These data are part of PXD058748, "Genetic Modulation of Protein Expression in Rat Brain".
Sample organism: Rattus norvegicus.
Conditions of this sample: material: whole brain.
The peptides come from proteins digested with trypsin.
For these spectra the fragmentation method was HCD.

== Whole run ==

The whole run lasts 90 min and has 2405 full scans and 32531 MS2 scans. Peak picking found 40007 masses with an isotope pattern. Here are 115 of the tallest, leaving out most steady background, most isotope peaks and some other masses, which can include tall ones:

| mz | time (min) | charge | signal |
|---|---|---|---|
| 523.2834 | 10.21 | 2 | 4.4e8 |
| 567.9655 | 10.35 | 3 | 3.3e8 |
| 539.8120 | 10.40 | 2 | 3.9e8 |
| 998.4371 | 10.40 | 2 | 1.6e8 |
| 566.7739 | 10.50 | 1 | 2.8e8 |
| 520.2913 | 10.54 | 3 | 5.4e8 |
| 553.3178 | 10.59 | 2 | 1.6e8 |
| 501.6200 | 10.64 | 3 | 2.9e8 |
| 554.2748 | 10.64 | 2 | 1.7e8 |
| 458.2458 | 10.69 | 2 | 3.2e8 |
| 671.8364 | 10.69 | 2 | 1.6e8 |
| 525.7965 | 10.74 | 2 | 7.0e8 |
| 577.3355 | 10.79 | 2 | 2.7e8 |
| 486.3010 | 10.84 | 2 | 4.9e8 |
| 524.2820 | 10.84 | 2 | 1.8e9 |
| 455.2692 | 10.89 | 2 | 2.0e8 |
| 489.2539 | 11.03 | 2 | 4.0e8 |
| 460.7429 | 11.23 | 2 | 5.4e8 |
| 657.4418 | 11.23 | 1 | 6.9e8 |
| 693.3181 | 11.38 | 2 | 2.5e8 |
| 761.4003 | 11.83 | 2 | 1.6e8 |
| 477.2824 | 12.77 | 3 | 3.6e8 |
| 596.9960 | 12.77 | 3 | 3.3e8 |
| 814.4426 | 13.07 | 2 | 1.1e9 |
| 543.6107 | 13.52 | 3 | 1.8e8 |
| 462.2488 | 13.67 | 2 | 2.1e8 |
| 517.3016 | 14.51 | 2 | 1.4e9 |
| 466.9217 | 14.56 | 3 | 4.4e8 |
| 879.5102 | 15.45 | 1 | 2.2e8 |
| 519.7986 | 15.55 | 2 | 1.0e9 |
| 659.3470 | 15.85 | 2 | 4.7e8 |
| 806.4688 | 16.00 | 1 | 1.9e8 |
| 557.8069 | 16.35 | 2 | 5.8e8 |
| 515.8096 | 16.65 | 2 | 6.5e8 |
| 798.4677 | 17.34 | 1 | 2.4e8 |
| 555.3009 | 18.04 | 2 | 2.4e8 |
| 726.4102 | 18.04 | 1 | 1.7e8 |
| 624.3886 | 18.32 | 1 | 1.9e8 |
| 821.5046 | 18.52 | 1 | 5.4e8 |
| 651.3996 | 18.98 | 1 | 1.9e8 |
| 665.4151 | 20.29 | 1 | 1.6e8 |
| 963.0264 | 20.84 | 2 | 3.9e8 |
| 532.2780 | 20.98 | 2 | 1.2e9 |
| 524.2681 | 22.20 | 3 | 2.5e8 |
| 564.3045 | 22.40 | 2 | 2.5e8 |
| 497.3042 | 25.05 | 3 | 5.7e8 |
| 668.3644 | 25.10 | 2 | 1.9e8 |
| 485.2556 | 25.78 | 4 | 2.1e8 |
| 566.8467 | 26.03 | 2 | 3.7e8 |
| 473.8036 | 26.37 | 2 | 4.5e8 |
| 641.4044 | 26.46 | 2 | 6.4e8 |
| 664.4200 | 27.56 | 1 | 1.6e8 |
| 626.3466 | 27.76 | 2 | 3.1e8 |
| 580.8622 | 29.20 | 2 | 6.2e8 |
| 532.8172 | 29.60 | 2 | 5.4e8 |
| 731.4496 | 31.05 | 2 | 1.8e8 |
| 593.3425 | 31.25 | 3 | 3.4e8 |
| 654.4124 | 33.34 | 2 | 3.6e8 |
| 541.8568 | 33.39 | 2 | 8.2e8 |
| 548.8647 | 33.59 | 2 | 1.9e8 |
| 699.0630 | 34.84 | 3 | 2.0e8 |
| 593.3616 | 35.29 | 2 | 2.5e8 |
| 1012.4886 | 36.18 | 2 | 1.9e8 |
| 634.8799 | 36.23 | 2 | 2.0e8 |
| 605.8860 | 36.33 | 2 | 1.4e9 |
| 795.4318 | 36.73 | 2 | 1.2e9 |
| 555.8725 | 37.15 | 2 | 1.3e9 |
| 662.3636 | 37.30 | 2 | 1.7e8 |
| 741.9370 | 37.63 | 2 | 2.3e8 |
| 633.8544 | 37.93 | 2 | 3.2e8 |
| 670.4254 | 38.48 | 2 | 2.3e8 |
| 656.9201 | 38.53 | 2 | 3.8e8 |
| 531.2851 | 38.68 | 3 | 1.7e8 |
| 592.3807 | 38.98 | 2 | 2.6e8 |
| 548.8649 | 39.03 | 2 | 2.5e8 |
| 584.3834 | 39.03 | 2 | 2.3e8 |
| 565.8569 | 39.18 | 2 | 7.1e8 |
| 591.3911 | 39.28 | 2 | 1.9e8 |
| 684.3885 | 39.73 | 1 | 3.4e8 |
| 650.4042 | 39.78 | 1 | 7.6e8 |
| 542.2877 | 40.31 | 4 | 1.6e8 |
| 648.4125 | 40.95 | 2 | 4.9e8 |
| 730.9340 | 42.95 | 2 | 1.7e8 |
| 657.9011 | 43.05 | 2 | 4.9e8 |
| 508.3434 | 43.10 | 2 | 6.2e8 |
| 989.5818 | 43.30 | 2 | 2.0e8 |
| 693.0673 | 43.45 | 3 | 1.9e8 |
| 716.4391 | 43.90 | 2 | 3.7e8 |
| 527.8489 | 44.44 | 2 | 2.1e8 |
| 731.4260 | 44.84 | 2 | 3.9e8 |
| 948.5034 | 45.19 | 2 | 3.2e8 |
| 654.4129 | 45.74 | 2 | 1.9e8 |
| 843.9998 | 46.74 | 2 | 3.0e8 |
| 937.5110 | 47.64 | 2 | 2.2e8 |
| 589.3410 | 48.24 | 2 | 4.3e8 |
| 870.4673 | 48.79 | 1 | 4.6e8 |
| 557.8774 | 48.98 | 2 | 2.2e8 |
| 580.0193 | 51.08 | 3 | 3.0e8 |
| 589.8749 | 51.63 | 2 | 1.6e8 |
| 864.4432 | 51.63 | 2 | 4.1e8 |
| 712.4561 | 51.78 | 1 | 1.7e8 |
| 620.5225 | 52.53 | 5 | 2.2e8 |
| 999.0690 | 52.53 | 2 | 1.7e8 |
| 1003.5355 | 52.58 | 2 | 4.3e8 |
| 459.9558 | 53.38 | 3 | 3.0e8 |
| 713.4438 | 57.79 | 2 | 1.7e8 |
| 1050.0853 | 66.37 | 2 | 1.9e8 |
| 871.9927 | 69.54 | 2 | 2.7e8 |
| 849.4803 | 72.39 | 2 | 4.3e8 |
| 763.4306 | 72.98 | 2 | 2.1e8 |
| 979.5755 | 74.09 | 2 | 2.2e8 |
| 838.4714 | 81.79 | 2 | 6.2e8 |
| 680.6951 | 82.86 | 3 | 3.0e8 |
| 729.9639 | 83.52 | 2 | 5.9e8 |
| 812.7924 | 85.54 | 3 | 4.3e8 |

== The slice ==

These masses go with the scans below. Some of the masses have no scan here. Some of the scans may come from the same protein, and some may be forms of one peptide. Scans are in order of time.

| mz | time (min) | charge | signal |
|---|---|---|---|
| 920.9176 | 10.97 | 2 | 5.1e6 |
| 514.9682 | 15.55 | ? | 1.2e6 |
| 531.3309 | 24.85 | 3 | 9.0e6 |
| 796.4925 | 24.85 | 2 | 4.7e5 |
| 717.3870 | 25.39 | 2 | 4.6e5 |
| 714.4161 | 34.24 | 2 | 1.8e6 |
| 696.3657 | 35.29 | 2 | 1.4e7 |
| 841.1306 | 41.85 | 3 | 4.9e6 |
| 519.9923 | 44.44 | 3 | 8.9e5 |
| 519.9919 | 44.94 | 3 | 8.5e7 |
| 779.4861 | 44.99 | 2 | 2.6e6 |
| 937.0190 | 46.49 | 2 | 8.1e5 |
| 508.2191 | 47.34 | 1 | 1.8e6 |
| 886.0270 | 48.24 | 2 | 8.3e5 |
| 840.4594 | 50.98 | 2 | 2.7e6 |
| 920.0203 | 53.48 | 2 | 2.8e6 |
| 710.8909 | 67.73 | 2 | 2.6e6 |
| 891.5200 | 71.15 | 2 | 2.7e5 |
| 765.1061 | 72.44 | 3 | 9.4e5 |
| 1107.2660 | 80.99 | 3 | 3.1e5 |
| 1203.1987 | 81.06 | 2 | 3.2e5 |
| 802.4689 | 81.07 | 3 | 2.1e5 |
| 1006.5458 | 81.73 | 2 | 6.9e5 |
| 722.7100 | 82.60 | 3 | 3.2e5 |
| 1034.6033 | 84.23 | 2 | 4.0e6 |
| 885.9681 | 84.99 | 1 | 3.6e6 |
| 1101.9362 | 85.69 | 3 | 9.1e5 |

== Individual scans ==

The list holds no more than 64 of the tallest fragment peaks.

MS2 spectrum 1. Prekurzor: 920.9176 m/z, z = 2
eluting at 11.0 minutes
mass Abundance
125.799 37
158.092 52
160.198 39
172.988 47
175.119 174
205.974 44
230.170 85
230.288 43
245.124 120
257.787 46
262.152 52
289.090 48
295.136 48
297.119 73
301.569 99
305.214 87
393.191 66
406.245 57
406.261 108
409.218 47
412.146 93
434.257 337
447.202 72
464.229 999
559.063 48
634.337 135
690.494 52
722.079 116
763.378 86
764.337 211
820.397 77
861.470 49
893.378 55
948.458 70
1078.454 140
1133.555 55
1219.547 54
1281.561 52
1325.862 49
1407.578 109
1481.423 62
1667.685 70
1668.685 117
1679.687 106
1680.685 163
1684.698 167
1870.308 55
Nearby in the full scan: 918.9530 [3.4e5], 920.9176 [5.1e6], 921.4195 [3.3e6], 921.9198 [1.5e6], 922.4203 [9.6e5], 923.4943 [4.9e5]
Peak labels:
175.119	y1
262.152	y2
393.191	y3
464.229	y4
764.337	y7
893.378	y8
1078.454	y10
1407.578	y13
434.257	b1
634.337	b3
763.378	b4
820.397	b5
948.458	b6
158.092	y1-NH3
245.124	y2-NH3
406.261	a1
305.214	intact tag
Potential peptides:
  (tmtpro)-EAEEGQEGQDAMSR, 99%
Protein: Protein unc-13 homolog A (Unc13a, Q62768)

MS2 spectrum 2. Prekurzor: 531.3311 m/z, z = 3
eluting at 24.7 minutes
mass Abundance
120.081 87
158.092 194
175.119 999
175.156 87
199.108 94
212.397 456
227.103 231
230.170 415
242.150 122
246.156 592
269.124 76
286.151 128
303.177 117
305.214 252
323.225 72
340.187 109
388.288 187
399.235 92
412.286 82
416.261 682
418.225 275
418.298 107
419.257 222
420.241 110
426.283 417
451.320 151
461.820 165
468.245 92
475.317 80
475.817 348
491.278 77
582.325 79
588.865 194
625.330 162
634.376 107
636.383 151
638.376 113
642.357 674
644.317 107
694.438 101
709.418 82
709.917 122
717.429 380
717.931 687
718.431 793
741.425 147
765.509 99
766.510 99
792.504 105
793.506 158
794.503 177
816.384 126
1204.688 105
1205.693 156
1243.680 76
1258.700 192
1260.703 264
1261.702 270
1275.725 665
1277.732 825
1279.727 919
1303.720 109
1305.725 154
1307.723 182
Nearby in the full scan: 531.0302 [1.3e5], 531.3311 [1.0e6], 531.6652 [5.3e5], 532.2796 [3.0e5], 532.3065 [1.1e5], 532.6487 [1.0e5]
Peak labels:
175.119	y1
303.177	y2
416.261	y3
642.357	y5
741.425	y6
419.257	b1
426.283	b2 2+
475.817	b3 2+
588.865	b5 2+
158.092	y1-NH3
286.151	y2-NH3
399.235	y3-NH3
625.330	y5-NH3
340.187	int. PEL
468.245	int. PELQ
305.214	intact tag
Potential peptides:
  (tmtpro)-NK(tmtpro)VPELQR, 99%
Protein: Cytochrome c oxidase subunit 7A2-like, mitochondrial (Cox7a2l_predicted, A6H9M3)

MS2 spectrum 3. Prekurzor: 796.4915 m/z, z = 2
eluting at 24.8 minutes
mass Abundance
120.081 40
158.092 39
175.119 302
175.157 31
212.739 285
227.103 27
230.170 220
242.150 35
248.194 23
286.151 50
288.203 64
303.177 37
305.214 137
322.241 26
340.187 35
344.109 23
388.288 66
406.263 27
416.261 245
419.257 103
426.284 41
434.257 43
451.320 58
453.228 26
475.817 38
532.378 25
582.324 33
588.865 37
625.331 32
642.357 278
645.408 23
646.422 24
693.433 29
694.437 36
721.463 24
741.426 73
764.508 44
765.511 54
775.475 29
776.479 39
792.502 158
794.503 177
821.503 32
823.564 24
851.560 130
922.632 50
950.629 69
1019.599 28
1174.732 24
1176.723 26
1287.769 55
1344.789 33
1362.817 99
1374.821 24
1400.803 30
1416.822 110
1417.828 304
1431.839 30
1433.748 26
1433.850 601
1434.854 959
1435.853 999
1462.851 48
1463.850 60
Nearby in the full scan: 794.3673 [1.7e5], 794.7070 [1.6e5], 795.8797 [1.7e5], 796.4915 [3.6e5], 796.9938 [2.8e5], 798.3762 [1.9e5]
Same neutral mass as scan 2, at another charge and at about the same time. Shared peaks include that scan's b1, b5 2+, y1, y2, y3, y5 and y6.
Peak labels:
175.119	y1
303.177	y2
416.261	y3
642.357	y5
741.426	y6
419.257	b1
851.560	b2
950.629	b3
1176.723	b5
588.865	b5 2+
645.408	b6 2+
158.092	y1-NH3
286.151	y2-NH3
625.331	y5-NH3
823.564	a2
922.632	a3
340.187	int. PEL
305.214	intact tag
Potential peptides:
  (tmtpro)-NK(tmtpro)VPELQR, 99%
Protein: Cytochrome c oxidase subunit 7A2-like, mitochondrial (Cox7a2l_predicted, A6H9M3)

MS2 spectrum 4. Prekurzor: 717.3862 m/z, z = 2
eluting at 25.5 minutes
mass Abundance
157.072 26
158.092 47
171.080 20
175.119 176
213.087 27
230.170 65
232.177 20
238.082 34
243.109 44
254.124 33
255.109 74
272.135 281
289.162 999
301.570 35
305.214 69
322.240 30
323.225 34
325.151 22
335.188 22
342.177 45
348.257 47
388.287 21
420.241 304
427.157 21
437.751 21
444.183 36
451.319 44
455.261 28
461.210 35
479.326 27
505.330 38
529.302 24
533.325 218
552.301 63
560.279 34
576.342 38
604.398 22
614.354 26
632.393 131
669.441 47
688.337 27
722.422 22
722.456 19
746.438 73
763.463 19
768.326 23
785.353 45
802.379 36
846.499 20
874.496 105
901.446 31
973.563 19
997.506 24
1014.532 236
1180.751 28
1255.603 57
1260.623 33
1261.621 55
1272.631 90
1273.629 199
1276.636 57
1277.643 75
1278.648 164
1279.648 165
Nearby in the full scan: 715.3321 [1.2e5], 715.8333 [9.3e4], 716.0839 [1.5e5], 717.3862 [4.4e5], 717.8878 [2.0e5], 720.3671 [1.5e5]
Peak labels:
175.119	y1
289.162	y2
461.210	y4
560.279	y5
688.337	y6
802.379	y7
901.446	y8
1014.532	y9
420.241	b1
533.325	b2
632.393	b3
746.438	b4
874.496	b5
973.563	b6
158.092	y1-NH3
272.135	y2-NH3
444.183	y4-NH3
785.353	y7-NH3
997.506	y9-NH3
505.330	a2
604.398	a3
846.499	a5
243.109	int. NQ
342.177	int. VNQ
455.261	int. IVNQ
305.214	intact tag
Potential peptides:
  (tmtpro)-DIVNQVGDNR, 99%
Protein: Cytoplasmic dynein 2 heavy chain 1 (Dync2h1, Q9JJ79)

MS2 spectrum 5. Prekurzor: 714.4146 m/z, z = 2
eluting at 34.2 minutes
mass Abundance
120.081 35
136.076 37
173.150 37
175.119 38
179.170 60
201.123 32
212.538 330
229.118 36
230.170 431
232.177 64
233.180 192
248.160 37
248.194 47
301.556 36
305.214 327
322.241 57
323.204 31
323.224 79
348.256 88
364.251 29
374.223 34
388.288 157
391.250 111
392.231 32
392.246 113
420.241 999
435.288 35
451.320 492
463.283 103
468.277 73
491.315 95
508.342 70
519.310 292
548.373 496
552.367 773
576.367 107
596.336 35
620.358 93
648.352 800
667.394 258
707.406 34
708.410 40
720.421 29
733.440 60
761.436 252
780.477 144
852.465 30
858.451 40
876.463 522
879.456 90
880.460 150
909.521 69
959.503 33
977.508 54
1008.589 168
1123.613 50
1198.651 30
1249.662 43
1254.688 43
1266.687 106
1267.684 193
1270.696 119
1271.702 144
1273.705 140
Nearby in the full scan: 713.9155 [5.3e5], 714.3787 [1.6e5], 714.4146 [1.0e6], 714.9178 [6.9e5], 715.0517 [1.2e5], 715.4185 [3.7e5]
Peak labels:
451.320	y1
552.367	y2
667.394	y3
780.477	y4
909.521	y5
1008.589	y6
420.241	b1
519.310	b2
648.352	b3
761.436	b4
876.463	b5
977.508	b6
858.451	b5-H2O
959.503	b6-H2O
392.246	a1
491.315	a2
620.358	a3
733.440	a4
201.123	int. VE-CO
229.118	int. VE
305.214	intact tag
Potential peptides:
  (tmtpro)-DVEIDTK(tmtpro), 99%
Protein: General transcription factor 3C polypeptide 1 (Gtf3c1, Q63505)

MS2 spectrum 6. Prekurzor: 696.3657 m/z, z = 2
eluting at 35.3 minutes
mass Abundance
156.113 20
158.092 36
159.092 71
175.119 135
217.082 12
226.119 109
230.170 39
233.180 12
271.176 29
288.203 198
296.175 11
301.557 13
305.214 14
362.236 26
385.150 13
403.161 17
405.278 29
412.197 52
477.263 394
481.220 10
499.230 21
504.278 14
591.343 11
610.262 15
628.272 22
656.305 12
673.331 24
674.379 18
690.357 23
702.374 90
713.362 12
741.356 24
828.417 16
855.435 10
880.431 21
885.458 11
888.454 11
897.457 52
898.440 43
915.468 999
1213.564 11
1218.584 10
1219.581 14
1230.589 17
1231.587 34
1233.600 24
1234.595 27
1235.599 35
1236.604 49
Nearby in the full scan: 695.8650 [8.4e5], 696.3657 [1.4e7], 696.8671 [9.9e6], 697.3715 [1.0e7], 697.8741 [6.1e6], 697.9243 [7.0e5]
Peak labels:
175.119	y1
288.203	y2
504.278	y4
690.357	y5
915.468	y7
362.236	b1
477.263	b2
702.374	b4
888.454	b5
158.092	y1-NH3
271.176	y2-NH3
673.331	y5-NH3
897.457	y7-H2O
898.440	y7-NH3
674.379	a4
217.082	int. SE
226.119	int. PQ
385.150	int. WSE-H2O
403.161	int. WSE
412.197	int. PQW
499.230	int. PQWS
628.272	int. PQWSE
741.356	int. PQWSEL
159.092	imm W
305.214	intact tag
Potential peptides:
  (tmtpro)-GDPQWSELR, 99%
Protein: Dmx-like 2 (Dmxl2, F1M3W5)

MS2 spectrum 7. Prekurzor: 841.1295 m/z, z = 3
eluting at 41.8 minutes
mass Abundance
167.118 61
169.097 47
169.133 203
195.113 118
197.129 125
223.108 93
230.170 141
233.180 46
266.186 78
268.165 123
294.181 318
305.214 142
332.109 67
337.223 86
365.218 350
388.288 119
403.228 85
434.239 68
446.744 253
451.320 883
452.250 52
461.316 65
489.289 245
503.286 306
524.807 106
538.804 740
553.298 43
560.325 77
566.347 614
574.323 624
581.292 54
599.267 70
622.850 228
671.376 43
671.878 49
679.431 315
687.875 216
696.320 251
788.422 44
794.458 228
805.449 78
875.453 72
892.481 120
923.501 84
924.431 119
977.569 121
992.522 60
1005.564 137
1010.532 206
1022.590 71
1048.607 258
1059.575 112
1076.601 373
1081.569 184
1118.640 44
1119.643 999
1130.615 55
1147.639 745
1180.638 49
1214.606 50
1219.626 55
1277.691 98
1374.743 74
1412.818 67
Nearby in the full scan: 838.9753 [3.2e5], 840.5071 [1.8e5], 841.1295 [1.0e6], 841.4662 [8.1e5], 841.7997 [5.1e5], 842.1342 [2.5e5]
Peak labels:
451.320	y1
566.347	y2
679.431	y3
794.458	y4
923.501	y5
1010.532	y6
1081.569	y7
1180.638	y8
1277.691	y9
1374.743	y10
687.875	y10 2+
461.316	b1
805.449	b4
403.228	b4 2+
892.481	b5
446.744	b5 2+
1005.564	b6
503.286	b6 2+
1076.601	b7
538.804	b7 2+
1147.639	b8
574.323	b8 2+
622.850	b9 2+
671.376	b10 2+
992.522	y6-H2O
788.422	b4-NH3
875.453	b5-NH3
1059.575	b7-NH3
1130.615	b8-NH3
977.569	a6
1048.607	a7
1119.643	a8
167.118	int. PP-CO
169.097	int. AP
169.133	int. PV-CO
195.113	int. PP
197.129	int. PV
268.165	int. PVA
294.181	int. PPV
332.109	int. SED
365.218	int. APPV
452.250	int. PPVAS
581.292	int. PPVASE
599.267	int. PVASED
305.214	intact tag
671.878	b10 2+ iso1
Potential peptides:
  (tmtpro)-RQSESIAAPPVASEDIDK(tmtpro), 99%
Protein: Dmx-like 2 (Dmxl2, F1M3W5)

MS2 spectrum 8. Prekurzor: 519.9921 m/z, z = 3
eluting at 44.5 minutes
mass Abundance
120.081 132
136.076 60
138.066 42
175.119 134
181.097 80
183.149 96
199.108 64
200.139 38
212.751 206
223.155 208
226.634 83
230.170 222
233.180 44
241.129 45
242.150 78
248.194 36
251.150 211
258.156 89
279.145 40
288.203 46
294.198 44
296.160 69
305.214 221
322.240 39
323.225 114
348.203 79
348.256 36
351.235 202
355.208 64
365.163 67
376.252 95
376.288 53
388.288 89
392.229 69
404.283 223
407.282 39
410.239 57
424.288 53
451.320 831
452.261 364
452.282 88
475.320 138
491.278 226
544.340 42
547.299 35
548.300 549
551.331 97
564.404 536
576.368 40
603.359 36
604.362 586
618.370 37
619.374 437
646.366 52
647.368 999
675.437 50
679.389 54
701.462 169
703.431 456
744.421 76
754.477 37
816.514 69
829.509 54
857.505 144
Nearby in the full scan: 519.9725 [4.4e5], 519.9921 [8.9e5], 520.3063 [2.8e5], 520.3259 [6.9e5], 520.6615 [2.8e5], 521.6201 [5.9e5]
Peak labels:
451.320	y1
564.404	y2
701.462	y3
351.235	y3 2+
376.252	b1
491.278	b2
548.300	b3
647.368	b4
744.421	b5
857.505	b6
348.256	a1
619.374	a4
829.509	a6
348.203	int. PIH
305.214	intact tag
Potential peptides:
  (tmtpro)-ADGVPIHLK(tmtpro), 99%
Protein: Cytochrome c oxidase subunit 7A2-like, mitochondrial (Cox7a2l_predicted, A6H9M3)

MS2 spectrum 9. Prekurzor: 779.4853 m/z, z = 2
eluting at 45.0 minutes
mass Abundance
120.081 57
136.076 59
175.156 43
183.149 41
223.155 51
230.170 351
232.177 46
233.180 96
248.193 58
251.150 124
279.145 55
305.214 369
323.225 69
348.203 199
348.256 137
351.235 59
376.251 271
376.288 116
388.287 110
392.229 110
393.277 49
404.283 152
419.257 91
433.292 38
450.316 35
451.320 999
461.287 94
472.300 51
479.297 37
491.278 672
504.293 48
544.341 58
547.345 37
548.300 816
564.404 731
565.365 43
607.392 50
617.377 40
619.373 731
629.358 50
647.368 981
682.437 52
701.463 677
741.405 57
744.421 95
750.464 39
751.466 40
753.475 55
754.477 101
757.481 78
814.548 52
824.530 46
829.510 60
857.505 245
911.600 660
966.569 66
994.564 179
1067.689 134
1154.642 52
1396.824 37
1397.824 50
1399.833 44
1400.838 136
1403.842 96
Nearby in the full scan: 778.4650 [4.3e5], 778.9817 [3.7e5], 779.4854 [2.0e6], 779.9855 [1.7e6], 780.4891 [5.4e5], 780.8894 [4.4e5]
Same neutral mass as scan 8, in a different charge state and at about the same time. The peaks in common include that scan's b2, b3, b4, b5, b6, y1, y2 and y3.
Peak labels:
451.320	y1
564.404	y2
701.463	y3
814.548	y4
911.600	y5
1067.689	y7
376.251	b1
491.278	b2
548.300	b3
647.368	b4
744.421	b5
857.505	b6
994.564	b7
629.358	b4-H2O
348.256	a1
619.373	a4
829.510	a6
966.569	a7
223.155	int. IH-CO
251.150	int. IH
348.203	int. PIH
461.287	int. PIHL
305.214	intact tag
Potential peptides:
  (tmtpro)-ADGVPIHLK(tmtpro), 99%
Protein: Cytochrome c oxidase subunit 7A2-like, mitochondrial (Cox7a2l_predicted, A6H9M3)

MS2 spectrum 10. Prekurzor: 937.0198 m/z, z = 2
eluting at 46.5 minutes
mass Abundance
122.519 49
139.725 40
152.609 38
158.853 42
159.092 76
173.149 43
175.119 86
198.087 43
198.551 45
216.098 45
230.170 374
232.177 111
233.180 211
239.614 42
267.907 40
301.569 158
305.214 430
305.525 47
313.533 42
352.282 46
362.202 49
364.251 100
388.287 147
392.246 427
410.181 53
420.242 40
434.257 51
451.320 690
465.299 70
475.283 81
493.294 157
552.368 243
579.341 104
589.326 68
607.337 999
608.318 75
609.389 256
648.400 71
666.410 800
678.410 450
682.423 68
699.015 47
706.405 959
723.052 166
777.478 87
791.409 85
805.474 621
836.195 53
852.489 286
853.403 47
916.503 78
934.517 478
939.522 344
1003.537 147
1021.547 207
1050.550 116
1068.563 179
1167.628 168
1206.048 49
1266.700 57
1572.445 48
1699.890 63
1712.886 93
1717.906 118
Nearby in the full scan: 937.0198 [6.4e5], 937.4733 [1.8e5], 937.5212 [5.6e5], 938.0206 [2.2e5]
Peak labels:
451.320	y1
552.368	y2
609.389	y3
666.410	y4
852.489	y5
939.522	y6
1068.563	y7
1167.628	y8
1266.700	y9
392.246	b1
493.294	b2
607.337	b3
706.405	b4
805.474	b5
934.517	b6
1021.547	b7
648.400	y4-H2O
1050.550	y7-H2O
475.283	b2-H2O
589.326	b3-H2O
916.503	b6-H2O
1003.537	b7-H2O
364.251	a1
465.299	a2
579.341	a3
678.410	a4
777.478	a5
198.087	int. TN-H2O
216.098	int. TN
159.092	imm W
305.214	intact tag
Potential peptides:
  (tmtpro)-STNVVESWGGTK(tmtpro), 99%
Protein: Similar to RIKEN cDNA 9330182L06 (Predicted), isoform CRA_a (Elapor2, A6K224)

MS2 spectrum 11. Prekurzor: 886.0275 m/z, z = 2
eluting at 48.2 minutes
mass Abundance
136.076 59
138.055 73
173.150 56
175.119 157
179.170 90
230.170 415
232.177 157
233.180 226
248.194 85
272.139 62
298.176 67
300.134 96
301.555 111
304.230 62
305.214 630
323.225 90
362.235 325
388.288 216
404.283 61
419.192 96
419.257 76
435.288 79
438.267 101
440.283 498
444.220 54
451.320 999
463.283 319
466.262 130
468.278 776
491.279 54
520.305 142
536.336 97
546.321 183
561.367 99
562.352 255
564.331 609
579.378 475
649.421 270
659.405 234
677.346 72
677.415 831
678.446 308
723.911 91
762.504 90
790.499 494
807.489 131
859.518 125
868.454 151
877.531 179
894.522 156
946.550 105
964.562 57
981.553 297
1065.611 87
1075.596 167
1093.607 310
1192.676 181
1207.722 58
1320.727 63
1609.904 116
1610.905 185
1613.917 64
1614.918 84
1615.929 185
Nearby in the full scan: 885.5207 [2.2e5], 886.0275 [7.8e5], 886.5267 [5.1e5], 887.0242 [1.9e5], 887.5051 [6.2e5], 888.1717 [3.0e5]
Peak labels:
451.320	y1
579.378	y2
678.446	y3
807.489	y4
894.522	y5
981.553	y6
491.279	y6 2+
1207.722	y8
362.235	b1
463.283	b2
564.331	b3
677.415	b4
790.499	b5
877.531	b6
964.562	b7
1093.607	b8
1192.676	b9
1320.727	b10
561.367	y2-H2O
562.352	y2-NH3
546.321	b3-H2O
659.405	b4-H2O
859.518	b6-H2O
946.550	b7-H2O
1075.596	b8-H2O
435.288	a2
536.336	a3
649.421	a4
762.504	a5
1065.611	a8
305.214	intact tag
Potential peptides:
  (tmtpro)-GTTLLSSEVQK(tmtpro), 99%
Protein: Cytoplasmic dynein 2 heavy chain 1 (Dync2h1, Q9JJ79)

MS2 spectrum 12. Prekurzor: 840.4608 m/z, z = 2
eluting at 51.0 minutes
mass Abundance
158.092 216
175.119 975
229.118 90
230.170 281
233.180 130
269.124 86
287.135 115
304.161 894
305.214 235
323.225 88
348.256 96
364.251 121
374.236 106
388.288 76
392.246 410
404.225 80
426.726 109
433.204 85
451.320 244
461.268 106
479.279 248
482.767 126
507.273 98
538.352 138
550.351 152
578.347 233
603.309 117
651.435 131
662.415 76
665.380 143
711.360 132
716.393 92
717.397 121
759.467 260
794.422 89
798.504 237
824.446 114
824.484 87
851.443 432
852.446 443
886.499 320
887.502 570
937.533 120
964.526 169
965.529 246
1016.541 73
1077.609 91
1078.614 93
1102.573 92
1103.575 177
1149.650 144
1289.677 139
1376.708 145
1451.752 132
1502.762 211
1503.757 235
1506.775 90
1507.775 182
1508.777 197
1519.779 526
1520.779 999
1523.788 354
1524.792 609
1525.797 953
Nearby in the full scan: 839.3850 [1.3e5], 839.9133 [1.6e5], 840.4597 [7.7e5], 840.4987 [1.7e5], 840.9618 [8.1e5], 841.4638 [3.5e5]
Peak labels:
175.119	y1
304.161	y2
433.204	y3
603.309	y5
716.393	y6
886.499	y8
1102.573	y10
392.246	b1
479.279	b2
578.347	b3
665.380	b4
794.422	b5
851.443	b6
964.526	b7
1077.609	b8
158.092	y1-NH3
287.135	y2-NH3
461.268	b2-H2O
364.251	a1
550.351	a3
305.214	intact tag
852.446	b6 iso1
1078.614	b8 iso1
Potential peptides:
  (tmtpro)-SSVSEGILAVEER, 99%
Protein: Conserved oligomeric Golgi complex subunit 2 (Cog2, A6KJ08)

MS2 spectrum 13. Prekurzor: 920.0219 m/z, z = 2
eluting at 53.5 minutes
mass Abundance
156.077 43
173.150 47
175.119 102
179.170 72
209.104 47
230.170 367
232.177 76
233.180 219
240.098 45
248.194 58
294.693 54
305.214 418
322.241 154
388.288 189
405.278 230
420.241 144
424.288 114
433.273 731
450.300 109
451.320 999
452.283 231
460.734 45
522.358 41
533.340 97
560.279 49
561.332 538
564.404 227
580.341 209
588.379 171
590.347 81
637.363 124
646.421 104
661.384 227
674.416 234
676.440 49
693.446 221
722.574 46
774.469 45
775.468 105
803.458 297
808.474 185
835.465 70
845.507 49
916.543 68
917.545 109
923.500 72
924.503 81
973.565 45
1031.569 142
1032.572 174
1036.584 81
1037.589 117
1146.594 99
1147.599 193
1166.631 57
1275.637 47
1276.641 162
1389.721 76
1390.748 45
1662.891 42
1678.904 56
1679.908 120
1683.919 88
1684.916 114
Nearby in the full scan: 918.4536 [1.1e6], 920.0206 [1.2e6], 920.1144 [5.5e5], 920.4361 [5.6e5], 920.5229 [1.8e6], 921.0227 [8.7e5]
Peak labels:
451.320	y1
564.404	y2
693.446	y3
808.474	y4
923.500	y5
1036.584	y6
433.273	b1
561.332	b2
674.416	b3
803.458	b4
916.543	b5
1031.569	b6
1146.594	b7
1275.637	b8
405.278	a1
533.340	a2
646.421	a3
775.468	a4
305.214	intact tag
924.503	y5 iso1
1032.572	b6 iso1
Potential peptides:
  (tmtpro)-QQLELDDELK(tmtpro), 99%
Protein: Beclin-1 (Becn1, Q91XJ1)

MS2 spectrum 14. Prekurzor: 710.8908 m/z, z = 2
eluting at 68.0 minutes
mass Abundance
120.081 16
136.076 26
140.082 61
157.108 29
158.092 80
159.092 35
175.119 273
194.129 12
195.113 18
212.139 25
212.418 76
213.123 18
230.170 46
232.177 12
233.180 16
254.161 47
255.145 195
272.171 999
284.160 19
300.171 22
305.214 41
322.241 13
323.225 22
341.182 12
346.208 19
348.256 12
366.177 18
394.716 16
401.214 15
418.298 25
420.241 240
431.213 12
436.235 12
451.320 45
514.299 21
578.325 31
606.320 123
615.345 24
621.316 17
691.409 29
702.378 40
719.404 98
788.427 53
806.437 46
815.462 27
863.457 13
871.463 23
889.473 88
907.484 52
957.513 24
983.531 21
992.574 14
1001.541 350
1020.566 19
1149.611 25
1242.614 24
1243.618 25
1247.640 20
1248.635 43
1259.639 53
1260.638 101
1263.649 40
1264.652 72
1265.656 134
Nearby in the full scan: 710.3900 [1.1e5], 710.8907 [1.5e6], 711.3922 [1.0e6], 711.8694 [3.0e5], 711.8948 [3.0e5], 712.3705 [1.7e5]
Peak labels:
175.119	y1
272.171	y2
401.214	y3
514.299	y4
615.345	y5
702.378	y6
815.462	y7
1001.541	y8
420.241	b1
606.320	b2
719.404	b3
806.437	b4
907.484	b5
1020.566	b6
1149.611	b7
157.108	y1-H2O
158.092	y1-NH3
254.161	y2-H2O
255.145	y2-NH3
983.531	y8-H2O
788.427	b4-H2O
889.473	b5-H2O
578.325	a2
691.409	a3
992.574	a6
300.171	int. WL
431.213	int. STLE
159.092	imm W
305.214	intact tag
Potential peptides:
  (tmtpro)-DWLSTLEPR, 99%
Protein: Vacuolar protein sorting-associated protein 51 homolog (Vps51, A6HZC7)

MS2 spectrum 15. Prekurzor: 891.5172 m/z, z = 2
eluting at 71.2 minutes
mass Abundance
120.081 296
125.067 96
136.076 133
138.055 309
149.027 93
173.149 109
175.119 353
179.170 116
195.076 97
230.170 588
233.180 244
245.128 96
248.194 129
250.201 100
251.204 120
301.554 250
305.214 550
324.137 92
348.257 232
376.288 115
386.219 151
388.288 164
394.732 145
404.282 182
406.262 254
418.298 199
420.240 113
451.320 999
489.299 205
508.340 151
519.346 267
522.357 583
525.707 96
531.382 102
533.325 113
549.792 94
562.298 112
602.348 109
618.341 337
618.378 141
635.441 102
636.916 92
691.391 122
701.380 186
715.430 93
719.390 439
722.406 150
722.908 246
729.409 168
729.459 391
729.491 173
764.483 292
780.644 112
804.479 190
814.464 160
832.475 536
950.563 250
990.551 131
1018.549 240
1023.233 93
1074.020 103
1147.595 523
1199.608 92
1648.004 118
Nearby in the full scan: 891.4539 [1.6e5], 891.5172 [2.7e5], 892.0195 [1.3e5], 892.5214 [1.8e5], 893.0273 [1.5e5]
Peak labels:
451.320	y1
522.357	y2
635.441	y3
764.483	y4
950.563	y5
489.299	b2
618.341	b3
719.390	b4
832.475	b5
1018.549	b6
1147.595	b7
701.380	b4-H2O
814.464	b5-H2O
691.391	a4
804.479	a5
990.551	a6
305.214	intact tag
Potential peptides:
  (tmtpro)-PSETLWEIAK(tmtpro), 99%
Protein: Cytoplasmic dynein 2 light intermediate chain 1 (Dync2li1, Q6AY43)

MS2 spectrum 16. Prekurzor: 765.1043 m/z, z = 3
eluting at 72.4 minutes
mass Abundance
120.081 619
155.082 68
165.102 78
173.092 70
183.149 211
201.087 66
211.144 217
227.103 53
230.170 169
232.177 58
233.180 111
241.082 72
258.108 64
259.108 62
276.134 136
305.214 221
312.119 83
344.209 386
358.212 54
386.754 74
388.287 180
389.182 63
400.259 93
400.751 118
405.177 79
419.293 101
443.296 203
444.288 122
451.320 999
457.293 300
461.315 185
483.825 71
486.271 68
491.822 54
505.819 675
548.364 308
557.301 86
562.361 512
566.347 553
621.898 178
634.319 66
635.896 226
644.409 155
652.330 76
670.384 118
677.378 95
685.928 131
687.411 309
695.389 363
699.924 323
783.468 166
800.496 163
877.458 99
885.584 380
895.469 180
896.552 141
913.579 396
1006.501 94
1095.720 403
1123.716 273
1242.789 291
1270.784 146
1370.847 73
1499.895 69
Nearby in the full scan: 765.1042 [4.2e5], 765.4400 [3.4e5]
Peak labels:
451.320	y1
566.347	y2
695.389	y3
895.469	y5
461.315	b1
687.411	b3
344.209	b3 2+
800.496	b4
400.751	b4 2+
913.579	b5
457.293	b5 2+
505.819	b6 2+
1123.716	b7
562.361	b7 2+
1270.784	b8
635.896	b8 2+
699.924	b9 2+
677.378	y3-H2O
877.458	y5-H2O
1006.501	y6-NH3
670.384	b3-NH3
783.468	b4-NH3
896.552	b5-NH3
885.584	a5
1095.720	a7
1242.789	a8
173.092	int. EA-CO
183.149	int. LP-CO
201.087	int. EA
211.144	int. LP
227.103	int. PE
258.108	int. QE
276.134	int. FQ
358.212	int. PLF
405.177	int. FQE
486.271	int. PLFQ
120.081	imm F
305.214	intact tag
Potential peptides:
  (tmtpro)-RPEILPLFQEAEDK(tmtpro), 99%
Protein: Cytoplasmic dynein 2 heavy chain 1 (Dync2h1, Q9JJ79)

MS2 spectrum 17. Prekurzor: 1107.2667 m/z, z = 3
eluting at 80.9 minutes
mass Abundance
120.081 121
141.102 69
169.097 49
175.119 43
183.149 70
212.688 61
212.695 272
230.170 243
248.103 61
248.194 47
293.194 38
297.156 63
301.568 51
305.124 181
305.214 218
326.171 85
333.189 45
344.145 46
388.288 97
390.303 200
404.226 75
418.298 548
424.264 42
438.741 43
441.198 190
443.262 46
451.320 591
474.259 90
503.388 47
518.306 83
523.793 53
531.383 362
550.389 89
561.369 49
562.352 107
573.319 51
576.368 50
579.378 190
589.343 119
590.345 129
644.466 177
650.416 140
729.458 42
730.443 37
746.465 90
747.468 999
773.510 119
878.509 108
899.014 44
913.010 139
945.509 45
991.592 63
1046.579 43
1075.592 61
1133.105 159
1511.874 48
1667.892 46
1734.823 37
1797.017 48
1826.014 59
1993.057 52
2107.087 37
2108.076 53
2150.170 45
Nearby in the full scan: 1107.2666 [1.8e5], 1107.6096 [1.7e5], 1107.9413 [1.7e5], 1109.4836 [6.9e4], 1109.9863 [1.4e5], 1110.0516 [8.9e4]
Peak labels:
451.320	y1
579.378	y2
650.416	y3
747.468	y4
878.509	y5
991.592	y6
418.298	b1
531.383	b2
644.466	b3
773.510	b4
561.369	y2-H2O
562.352	y2-NH3
729.458	y4-H2O
730.443	y4-NH3
1511.874	b10-CH4SO
2150.170	b16-CH4SO
390.303	a1
503.388	a2
141.102	int. PA-CO
169.097	int. PA
297.156	int. PAQ
326.171	int. PID
344.145	int. IDD
441.198	int. PIDD
305.214	intact tag
Potential peptides:
  (tmtpro)-LLIEM(ox)EQRLEQGQPIDDLMPAQK(tmtpro), 90%
Protein: Creatine kinase B-type (Ckb, P07335)

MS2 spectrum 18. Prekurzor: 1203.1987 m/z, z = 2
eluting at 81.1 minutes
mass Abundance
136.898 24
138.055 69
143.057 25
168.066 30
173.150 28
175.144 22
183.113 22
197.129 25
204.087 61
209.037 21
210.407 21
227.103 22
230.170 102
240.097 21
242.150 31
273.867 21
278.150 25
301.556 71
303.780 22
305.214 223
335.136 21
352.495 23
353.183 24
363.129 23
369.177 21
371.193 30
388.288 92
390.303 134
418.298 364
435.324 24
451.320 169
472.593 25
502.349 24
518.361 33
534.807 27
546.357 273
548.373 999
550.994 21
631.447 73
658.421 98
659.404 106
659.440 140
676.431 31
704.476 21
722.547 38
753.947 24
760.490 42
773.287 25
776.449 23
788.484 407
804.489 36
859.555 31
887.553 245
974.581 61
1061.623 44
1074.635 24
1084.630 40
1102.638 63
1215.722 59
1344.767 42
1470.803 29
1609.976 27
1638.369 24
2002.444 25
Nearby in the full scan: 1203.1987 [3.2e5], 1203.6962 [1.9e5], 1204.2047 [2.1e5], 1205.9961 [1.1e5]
Peak labels:
451.320	y1
548.373	y2
676.431	y3
804.489	y4
1061.623	y7
418.298	b1
546.357	b2
659.440	b3
788.484	b4
887.553	b5
974.581	b6
1102.638	b7
1215.722	b8
1344.767	b9
658.421	y3-H2O
659.404	y3-NH3
1084.630	b7-H2O
1470.803	b11-H2O
390.303	a1
518.361	a2
631.447	a3
760.490	a4
859.555	a5
242.150	int. QL
353.183	int. QLE-H2O
371.193	int. QLE
305.214	intact tag
Potential peptides:
  (tmtpro)-LQLEVSQLEGSLQQPK(tmtpro), 99%
Protein: Nonsense-mediated mRNA decay factor (Smg5, E9PU03)

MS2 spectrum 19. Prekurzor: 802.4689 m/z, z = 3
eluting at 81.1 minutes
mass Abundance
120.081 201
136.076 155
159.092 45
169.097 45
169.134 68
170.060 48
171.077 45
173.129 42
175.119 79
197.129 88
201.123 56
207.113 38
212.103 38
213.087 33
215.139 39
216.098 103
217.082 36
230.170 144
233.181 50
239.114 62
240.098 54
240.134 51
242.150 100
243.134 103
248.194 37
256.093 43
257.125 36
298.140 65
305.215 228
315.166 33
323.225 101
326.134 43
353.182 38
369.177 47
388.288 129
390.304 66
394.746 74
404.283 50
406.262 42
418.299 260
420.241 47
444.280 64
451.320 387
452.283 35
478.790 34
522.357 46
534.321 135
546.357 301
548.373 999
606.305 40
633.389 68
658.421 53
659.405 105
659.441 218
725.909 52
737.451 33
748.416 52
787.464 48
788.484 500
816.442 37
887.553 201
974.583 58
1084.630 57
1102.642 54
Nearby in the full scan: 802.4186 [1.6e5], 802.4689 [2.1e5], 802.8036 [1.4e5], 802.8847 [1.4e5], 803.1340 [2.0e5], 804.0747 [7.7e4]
Same neutral mass as scan 18, at another charge and at about the same time. The peaks in common include scan 18's b2, b3, b4, b5, b6, b7, y1 and y2.
Peak labels:
451.320	y1
548.373	y2
418.299	b1
546.357	b2
659.441	b3
788.484	b4
887.553	b5
974.583	b6
1102.642	b7
658.421	y3-H2O
659.405	y3-NH3
787.464	y4-NH3
1084.630	b7-H2O
390.304	a1
173.129	int. SL-CO
201.123	int. SL
215.139	int. LE-CO
216.098	int. SQ
242.150	int. QL
243.134	int. LE
257.125	int. QQ
315.166	int. VSQ
305.215	intact tag
Potential peptides:
  (tmtpro)-LQLEVSQLEGSLQQPK(tmtpro), 99%
Protein: Nonsense-mediated mRNA decay factor (Smg5, E9PU03)

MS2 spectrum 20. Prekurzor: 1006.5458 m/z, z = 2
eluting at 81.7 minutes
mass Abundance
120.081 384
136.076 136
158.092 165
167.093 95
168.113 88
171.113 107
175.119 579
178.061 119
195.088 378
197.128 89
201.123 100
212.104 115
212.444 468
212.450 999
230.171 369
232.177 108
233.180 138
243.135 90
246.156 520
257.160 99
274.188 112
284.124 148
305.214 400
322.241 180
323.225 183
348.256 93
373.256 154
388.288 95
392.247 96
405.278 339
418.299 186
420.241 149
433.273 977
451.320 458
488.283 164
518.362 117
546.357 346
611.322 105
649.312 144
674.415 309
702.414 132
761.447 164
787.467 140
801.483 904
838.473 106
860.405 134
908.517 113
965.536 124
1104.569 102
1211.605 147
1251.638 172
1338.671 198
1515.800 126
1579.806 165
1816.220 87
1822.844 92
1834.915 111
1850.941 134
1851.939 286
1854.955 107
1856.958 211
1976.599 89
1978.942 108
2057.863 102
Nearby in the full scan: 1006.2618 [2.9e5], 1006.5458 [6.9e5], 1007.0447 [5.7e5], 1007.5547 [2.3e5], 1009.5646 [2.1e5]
Peak labels:
175.119	y1
246.156	y2
488.283	y4
702.414	y6
801.483	y7
1104.569	y10
1251.638	y11
1338.671	y12
1579.806	y14
433.273	b1
546.357	b2
674.415	b3
761.447	b4
908.517	b5
965.536	b6
1211.605	b8
158.092	y1-NH3
405.278	a1
518.362	a2
201.123	int. VT
243.135	int. LE
120.081	imm F
305.214	intact tag
Potential peptides:
  (tmtpro)-QLQSFGMDVTLLEAR, 99%
Protein: Lysine-specific histone demethylase (Kdm1a, A0ABK0LI04)

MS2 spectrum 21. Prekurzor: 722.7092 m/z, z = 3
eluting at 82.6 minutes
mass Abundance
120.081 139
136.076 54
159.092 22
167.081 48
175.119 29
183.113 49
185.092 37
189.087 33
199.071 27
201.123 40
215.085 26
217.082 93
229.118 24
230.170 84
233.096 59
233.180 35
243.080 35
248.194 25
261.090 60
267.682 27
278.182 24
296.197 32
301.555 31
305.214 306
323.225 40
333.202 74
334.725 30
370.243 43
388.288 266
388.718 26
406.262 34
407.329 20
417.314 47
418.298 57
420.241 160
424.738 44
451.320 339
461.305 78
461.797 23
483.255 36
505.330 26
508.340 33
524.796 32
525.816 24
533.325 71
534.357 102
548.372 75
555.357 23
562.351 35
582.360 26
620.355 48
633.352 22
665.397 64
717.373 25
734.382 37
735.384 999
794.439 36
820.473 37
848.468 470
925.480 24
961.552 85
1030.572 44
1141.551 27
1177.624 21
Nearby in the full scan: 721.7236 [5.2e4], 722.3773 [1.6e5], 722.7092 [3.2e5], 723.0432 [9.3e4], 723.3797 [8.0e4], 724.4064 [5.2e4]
Peak labels:
451.320	y1
582.360	y2
420.241	b1
533.325	b2
620.355	b3
735.384	b4
848.468	b5
961.552	b6
1177.624	b8
665.397	y3-CH4SO
794.439	y4-CH4SO
925.480	y5-CH4SO
1141.551	y7-CH4SO
717.373	b4-H2O
1030.572	b7-H2O
505.330	a2
820.473	a5
183.113	int. LS-H2O
189.087	int. SE-CO
199.071	int. SE-H2O
201.123	int. LS
217.082	int. SE
229.118	int. DL
233.096	int. EM-CO
243.080	int. EM-H2O
261.090	int. EM
305.214	intact tag
Potential peptides:
  (tmtpro)-DLSDLISEMEM(ox)MK(tmtpro), 50%
  (tmtpro)-DLSDLISEM(ox)EMMK(tmtpro), 40%
Same sequence; the site is what is uncertain.
Protein: Fibroblast growth factor receptor 1 (Fgfr1, Q04589)

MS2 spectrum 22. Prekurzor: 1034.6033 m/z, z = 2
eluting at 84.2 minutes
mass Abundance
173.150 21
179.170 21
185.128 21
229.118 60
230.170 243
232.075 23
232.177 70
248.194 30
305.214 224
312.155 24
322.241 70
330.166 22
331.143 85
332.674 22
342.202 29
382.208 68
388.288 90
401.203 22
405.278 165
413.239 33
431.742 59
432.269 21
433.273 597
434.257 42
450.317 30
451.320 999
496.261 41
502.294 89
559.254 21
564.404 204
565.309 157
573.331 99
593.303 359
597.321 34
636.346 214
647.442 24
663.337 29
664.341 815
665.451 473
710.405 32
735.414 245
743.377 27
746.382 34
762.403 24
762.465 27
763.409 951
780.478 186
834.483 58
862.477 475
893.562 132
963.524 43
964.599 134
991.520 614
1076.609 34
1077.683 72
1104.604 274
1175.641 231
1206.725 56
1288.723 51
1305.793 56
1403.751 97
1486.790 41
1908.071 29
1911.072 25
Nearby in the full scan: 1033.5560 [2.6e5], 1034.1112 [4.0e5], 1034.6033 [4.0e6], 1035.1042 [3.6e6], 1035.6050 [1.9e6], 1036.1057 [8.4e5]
Peak labels:
451.320	y1
564.404	y2
665.451	y3
780.478	y4
893.562	y5
964.599	y6
1077.683	y7
1206.725	y8
1305.793	y9
433.273	b1
593.303	b2
664.341	b3
763.409	b4
862.477	b5
991.520	b6
1104.604	b7
1175.641	b8
1288.723	b9
1403.751	b10
647.442	y3-H2O
762.465	y4-H2O
746.382	b4-NH3
1486.790	b11-H2O
405.278	a1
565.309	a2
636.346	a3
735.414	a4
834.483	a5
963.524	a6
1076.609	a7
185.128	int. LA
229.118	int. VE
232.075	int. C(cam)A
312.155	int. LDT-H2O
330.166	int. LDT
331.143	int. C(cam)AV
342.202	int. VEL
401.203	int. ALDT
413.239	int. VELA
305.214	intact tag
Potential peptides:
  (tmtpro)-QC(cam)AVVELALDTIK(tmtpro), 99%
Protein: Protein unc-13 homolog A (Unc13a, Q62768)

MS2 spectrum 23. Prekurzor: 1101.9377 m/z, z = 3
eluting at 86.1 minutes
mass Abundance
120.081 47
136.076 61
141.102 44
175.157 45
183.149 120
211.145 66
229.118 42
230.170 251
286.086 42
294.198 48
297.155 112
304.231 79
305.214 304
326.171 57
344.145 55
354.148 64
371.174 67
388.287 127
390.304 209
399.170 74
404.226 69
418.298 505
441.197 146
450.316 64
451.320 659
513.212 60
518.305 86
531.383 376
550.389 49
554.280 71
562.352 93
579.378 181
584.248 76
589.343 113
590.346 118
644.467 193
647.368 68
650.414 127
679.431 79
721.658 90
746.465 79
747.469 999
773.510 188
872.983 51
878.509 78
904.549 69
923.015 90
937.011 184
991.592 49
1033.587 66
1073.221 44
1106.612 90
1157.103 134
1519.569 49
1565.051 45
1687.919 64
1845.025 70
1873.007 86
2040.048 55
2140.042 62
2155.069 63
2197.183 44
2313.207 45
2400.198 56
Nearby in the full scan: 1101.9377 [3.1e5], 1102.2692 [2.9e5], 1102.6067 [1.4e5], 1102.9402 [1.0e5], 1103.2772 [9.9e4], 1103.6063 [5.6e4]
Compared with scan 17, this peptide measures about 15.99 Da lighter. Recurring here: that scan's b3, b4, y1, y2, y3, y4, y5 and y6.
Peak labels:
451.320	y1
579.378	y2
650.414	y3
747.469	y4
878.509	y5
991.592	y6
1106.612	y7
418.298	b1
531.383	b2
644.467	b3
773.510	b4
904.549	b5
1033.587	b6
872.983	b12 2+
1873.007	b13
937.011	b13 2+
2313.207	b17
1157.103	b17 2+
562.352	y2-NH3
390.304	a1
1845.025	a13
183.149	int. PI-CO
211.145	int. PI
229.118	int. ID
297.155	int. PAQ
326.171	int. PID
344.145	int. IDD
441.197	int. PIDD
554.280	int. PIDDL
305.214	intact tag
Potential peptides:
  (tmtpro)-LLIEMEQRLEQGQPIDDLMPAQK(tmtpro), 99%
Protein: Creatine kinase B-type (Ckb, P07335)

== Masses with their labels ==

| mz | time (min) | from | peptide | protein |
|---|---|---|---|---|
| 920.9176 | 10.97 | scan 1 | (tmtpro)-EAEEGQEGQDAMSR | Unc13a |
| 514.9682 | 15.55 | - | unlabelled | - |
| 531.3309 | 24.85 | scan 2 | (tmtpro)-NK(tmtpro)VPELQR | Cytochrome c oxidase subunit 7A2-like, mitochondrial (A6H9M3) |
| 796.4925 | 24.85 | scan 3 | (tmtpro)-NK(tmtpro)VPELQR | Cytochrome c oxidase subunit 7A2-like, mitochondrial (A6H9M3) |
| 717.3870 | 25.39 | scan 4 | (tmtpro)-DIVNQVGDNR | Dync2h1 |
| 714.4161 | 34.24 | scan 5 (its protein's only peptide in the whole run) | (tmtpro)-DVEIDTK(tmtpro) | Gtf3c1 (rests on one peptide) |
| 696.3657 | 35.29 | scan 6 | (tmtpro)-GDPQWSELR | Dmxl2 |
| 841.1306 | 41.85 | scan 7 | (tmtpro)-RQSESIAAPPVASEDIDK(tmtpro) | Dmxl2 |
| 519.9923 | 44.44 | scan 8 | (tmtpro)-ADGVPIHLK(tmtpro) | Cytochrome c oxidase subunit 7A2-like, mitochondrial (A6H9M3) |
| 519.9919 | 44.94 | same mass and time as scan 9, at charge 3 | (tmtpro)-ADGVPIHLK(tmtpro) | Cytochrome c oxidase subunit 7A2-like, mitochondrial (A6H9M3) |
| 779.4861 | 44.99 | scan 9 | (tmtpro)-ADGVPIHLK(tmtpro) | Cytochrome c oxidase subunit 7A2-like, mitochondrial (A6H9M3) |
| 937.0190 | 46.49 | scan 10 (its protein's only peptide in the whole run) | (tmtpro)-STNVVESWGGTK(tmtpro) | Elapor2 (rests on one peptide) |
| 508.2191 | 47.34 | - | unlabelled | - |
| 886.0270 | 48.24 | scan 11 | (tmtpro)-GTTLLSSEVQK(tmtpro) | Dync2h1 |
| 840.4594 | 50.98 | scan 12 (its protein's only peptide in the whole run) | (tmtpro)-SSVSEGILAVEER | Cog2 (rests on one peptide) |
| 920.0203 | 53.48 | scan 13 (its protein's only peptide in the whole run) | (tmtpro)-QQLELDDELK(tmtpro) | Becn1 (rests on one peptide) |
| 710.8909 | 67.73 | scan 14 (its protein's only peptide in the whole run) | (tmtpro)-DWLSTLEPR | Vps51 (rests on one peptide) |
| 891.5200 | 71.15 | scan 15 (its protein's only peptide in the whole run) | (tmtpro)-PSETLWEIAK(tmtpro) | Dync2li1 (rests on one peptide) |
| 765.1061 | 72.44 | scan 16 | (tmtpro)-RPEILPLFQEAEDK(tmtpro) | Dync2h1 |
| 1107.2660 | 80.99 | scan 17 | (tmtpro)-LLIEM(ox)EQRLEQGQPIDDLMPAQK(tmtpro) | Ckb |
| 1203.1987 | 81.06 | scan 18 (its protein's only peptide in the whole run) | (tmtpro)-LQLEVSQLEGSLQQPK(tmtpro) | Smg5 (rests on one peptide) |
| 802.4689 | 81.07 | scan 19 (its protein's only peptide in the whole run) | (tmtpro)-LQLEVSQLEGSLQQPK(tmtpro) | Smg5 (rests on one peptide) |
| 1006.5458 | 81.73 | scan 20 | (tmtpro)-QLQSFGMDVTLLEAR | Kdm1a |
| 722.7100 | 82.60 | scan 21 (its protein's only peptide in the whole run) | (tmtpro)-DLSDLISEMEM(ox)MK(tmtpro) (site uncertain) | Fgfr1 (rests on one peptide) |
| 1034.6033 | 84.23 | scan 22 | (tmtpro)-QC(cam)AVVELALDTIK(tmtpro) | Unc13a |
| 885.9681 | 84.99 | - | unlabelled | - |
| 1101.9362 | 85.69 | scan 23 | (tmtpro)-LLIEMEQRLEQGQPIDDLMPAQK(tmtpro) | Ckb |

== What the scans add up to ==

- Scans 1 and 22: 2 peptides of Protein unc-13 homolog A (Unc13a, Q62768). These scans cover residues 446-459 and 1471-1483 of its 1735 residues.
- Scans 2, 3, 8 and 9: 2 peptides of Cytochrome c oxidase subunit 7A2-like, mitochondrial (Cox7a2l_predicted, A6H9M3). These scans cover residues 103-110 and 115-123 of its 159 residues.
- Scans 4, 11 and 16: 3 peptides of Cytoplasmic dynein 2 heavy chain 1 (Dync2h1, Q9JJ79). These scans cover residues 980-993, 1297-1306 and 4102-4112 of its 4306 residues.
- Scans 6 and 7: 2 peptides of Dmx-like 2 (Dmxl2, F1M3W5). These scans cover residues 1624-1632 and 2395-2412 of its 3056 residues.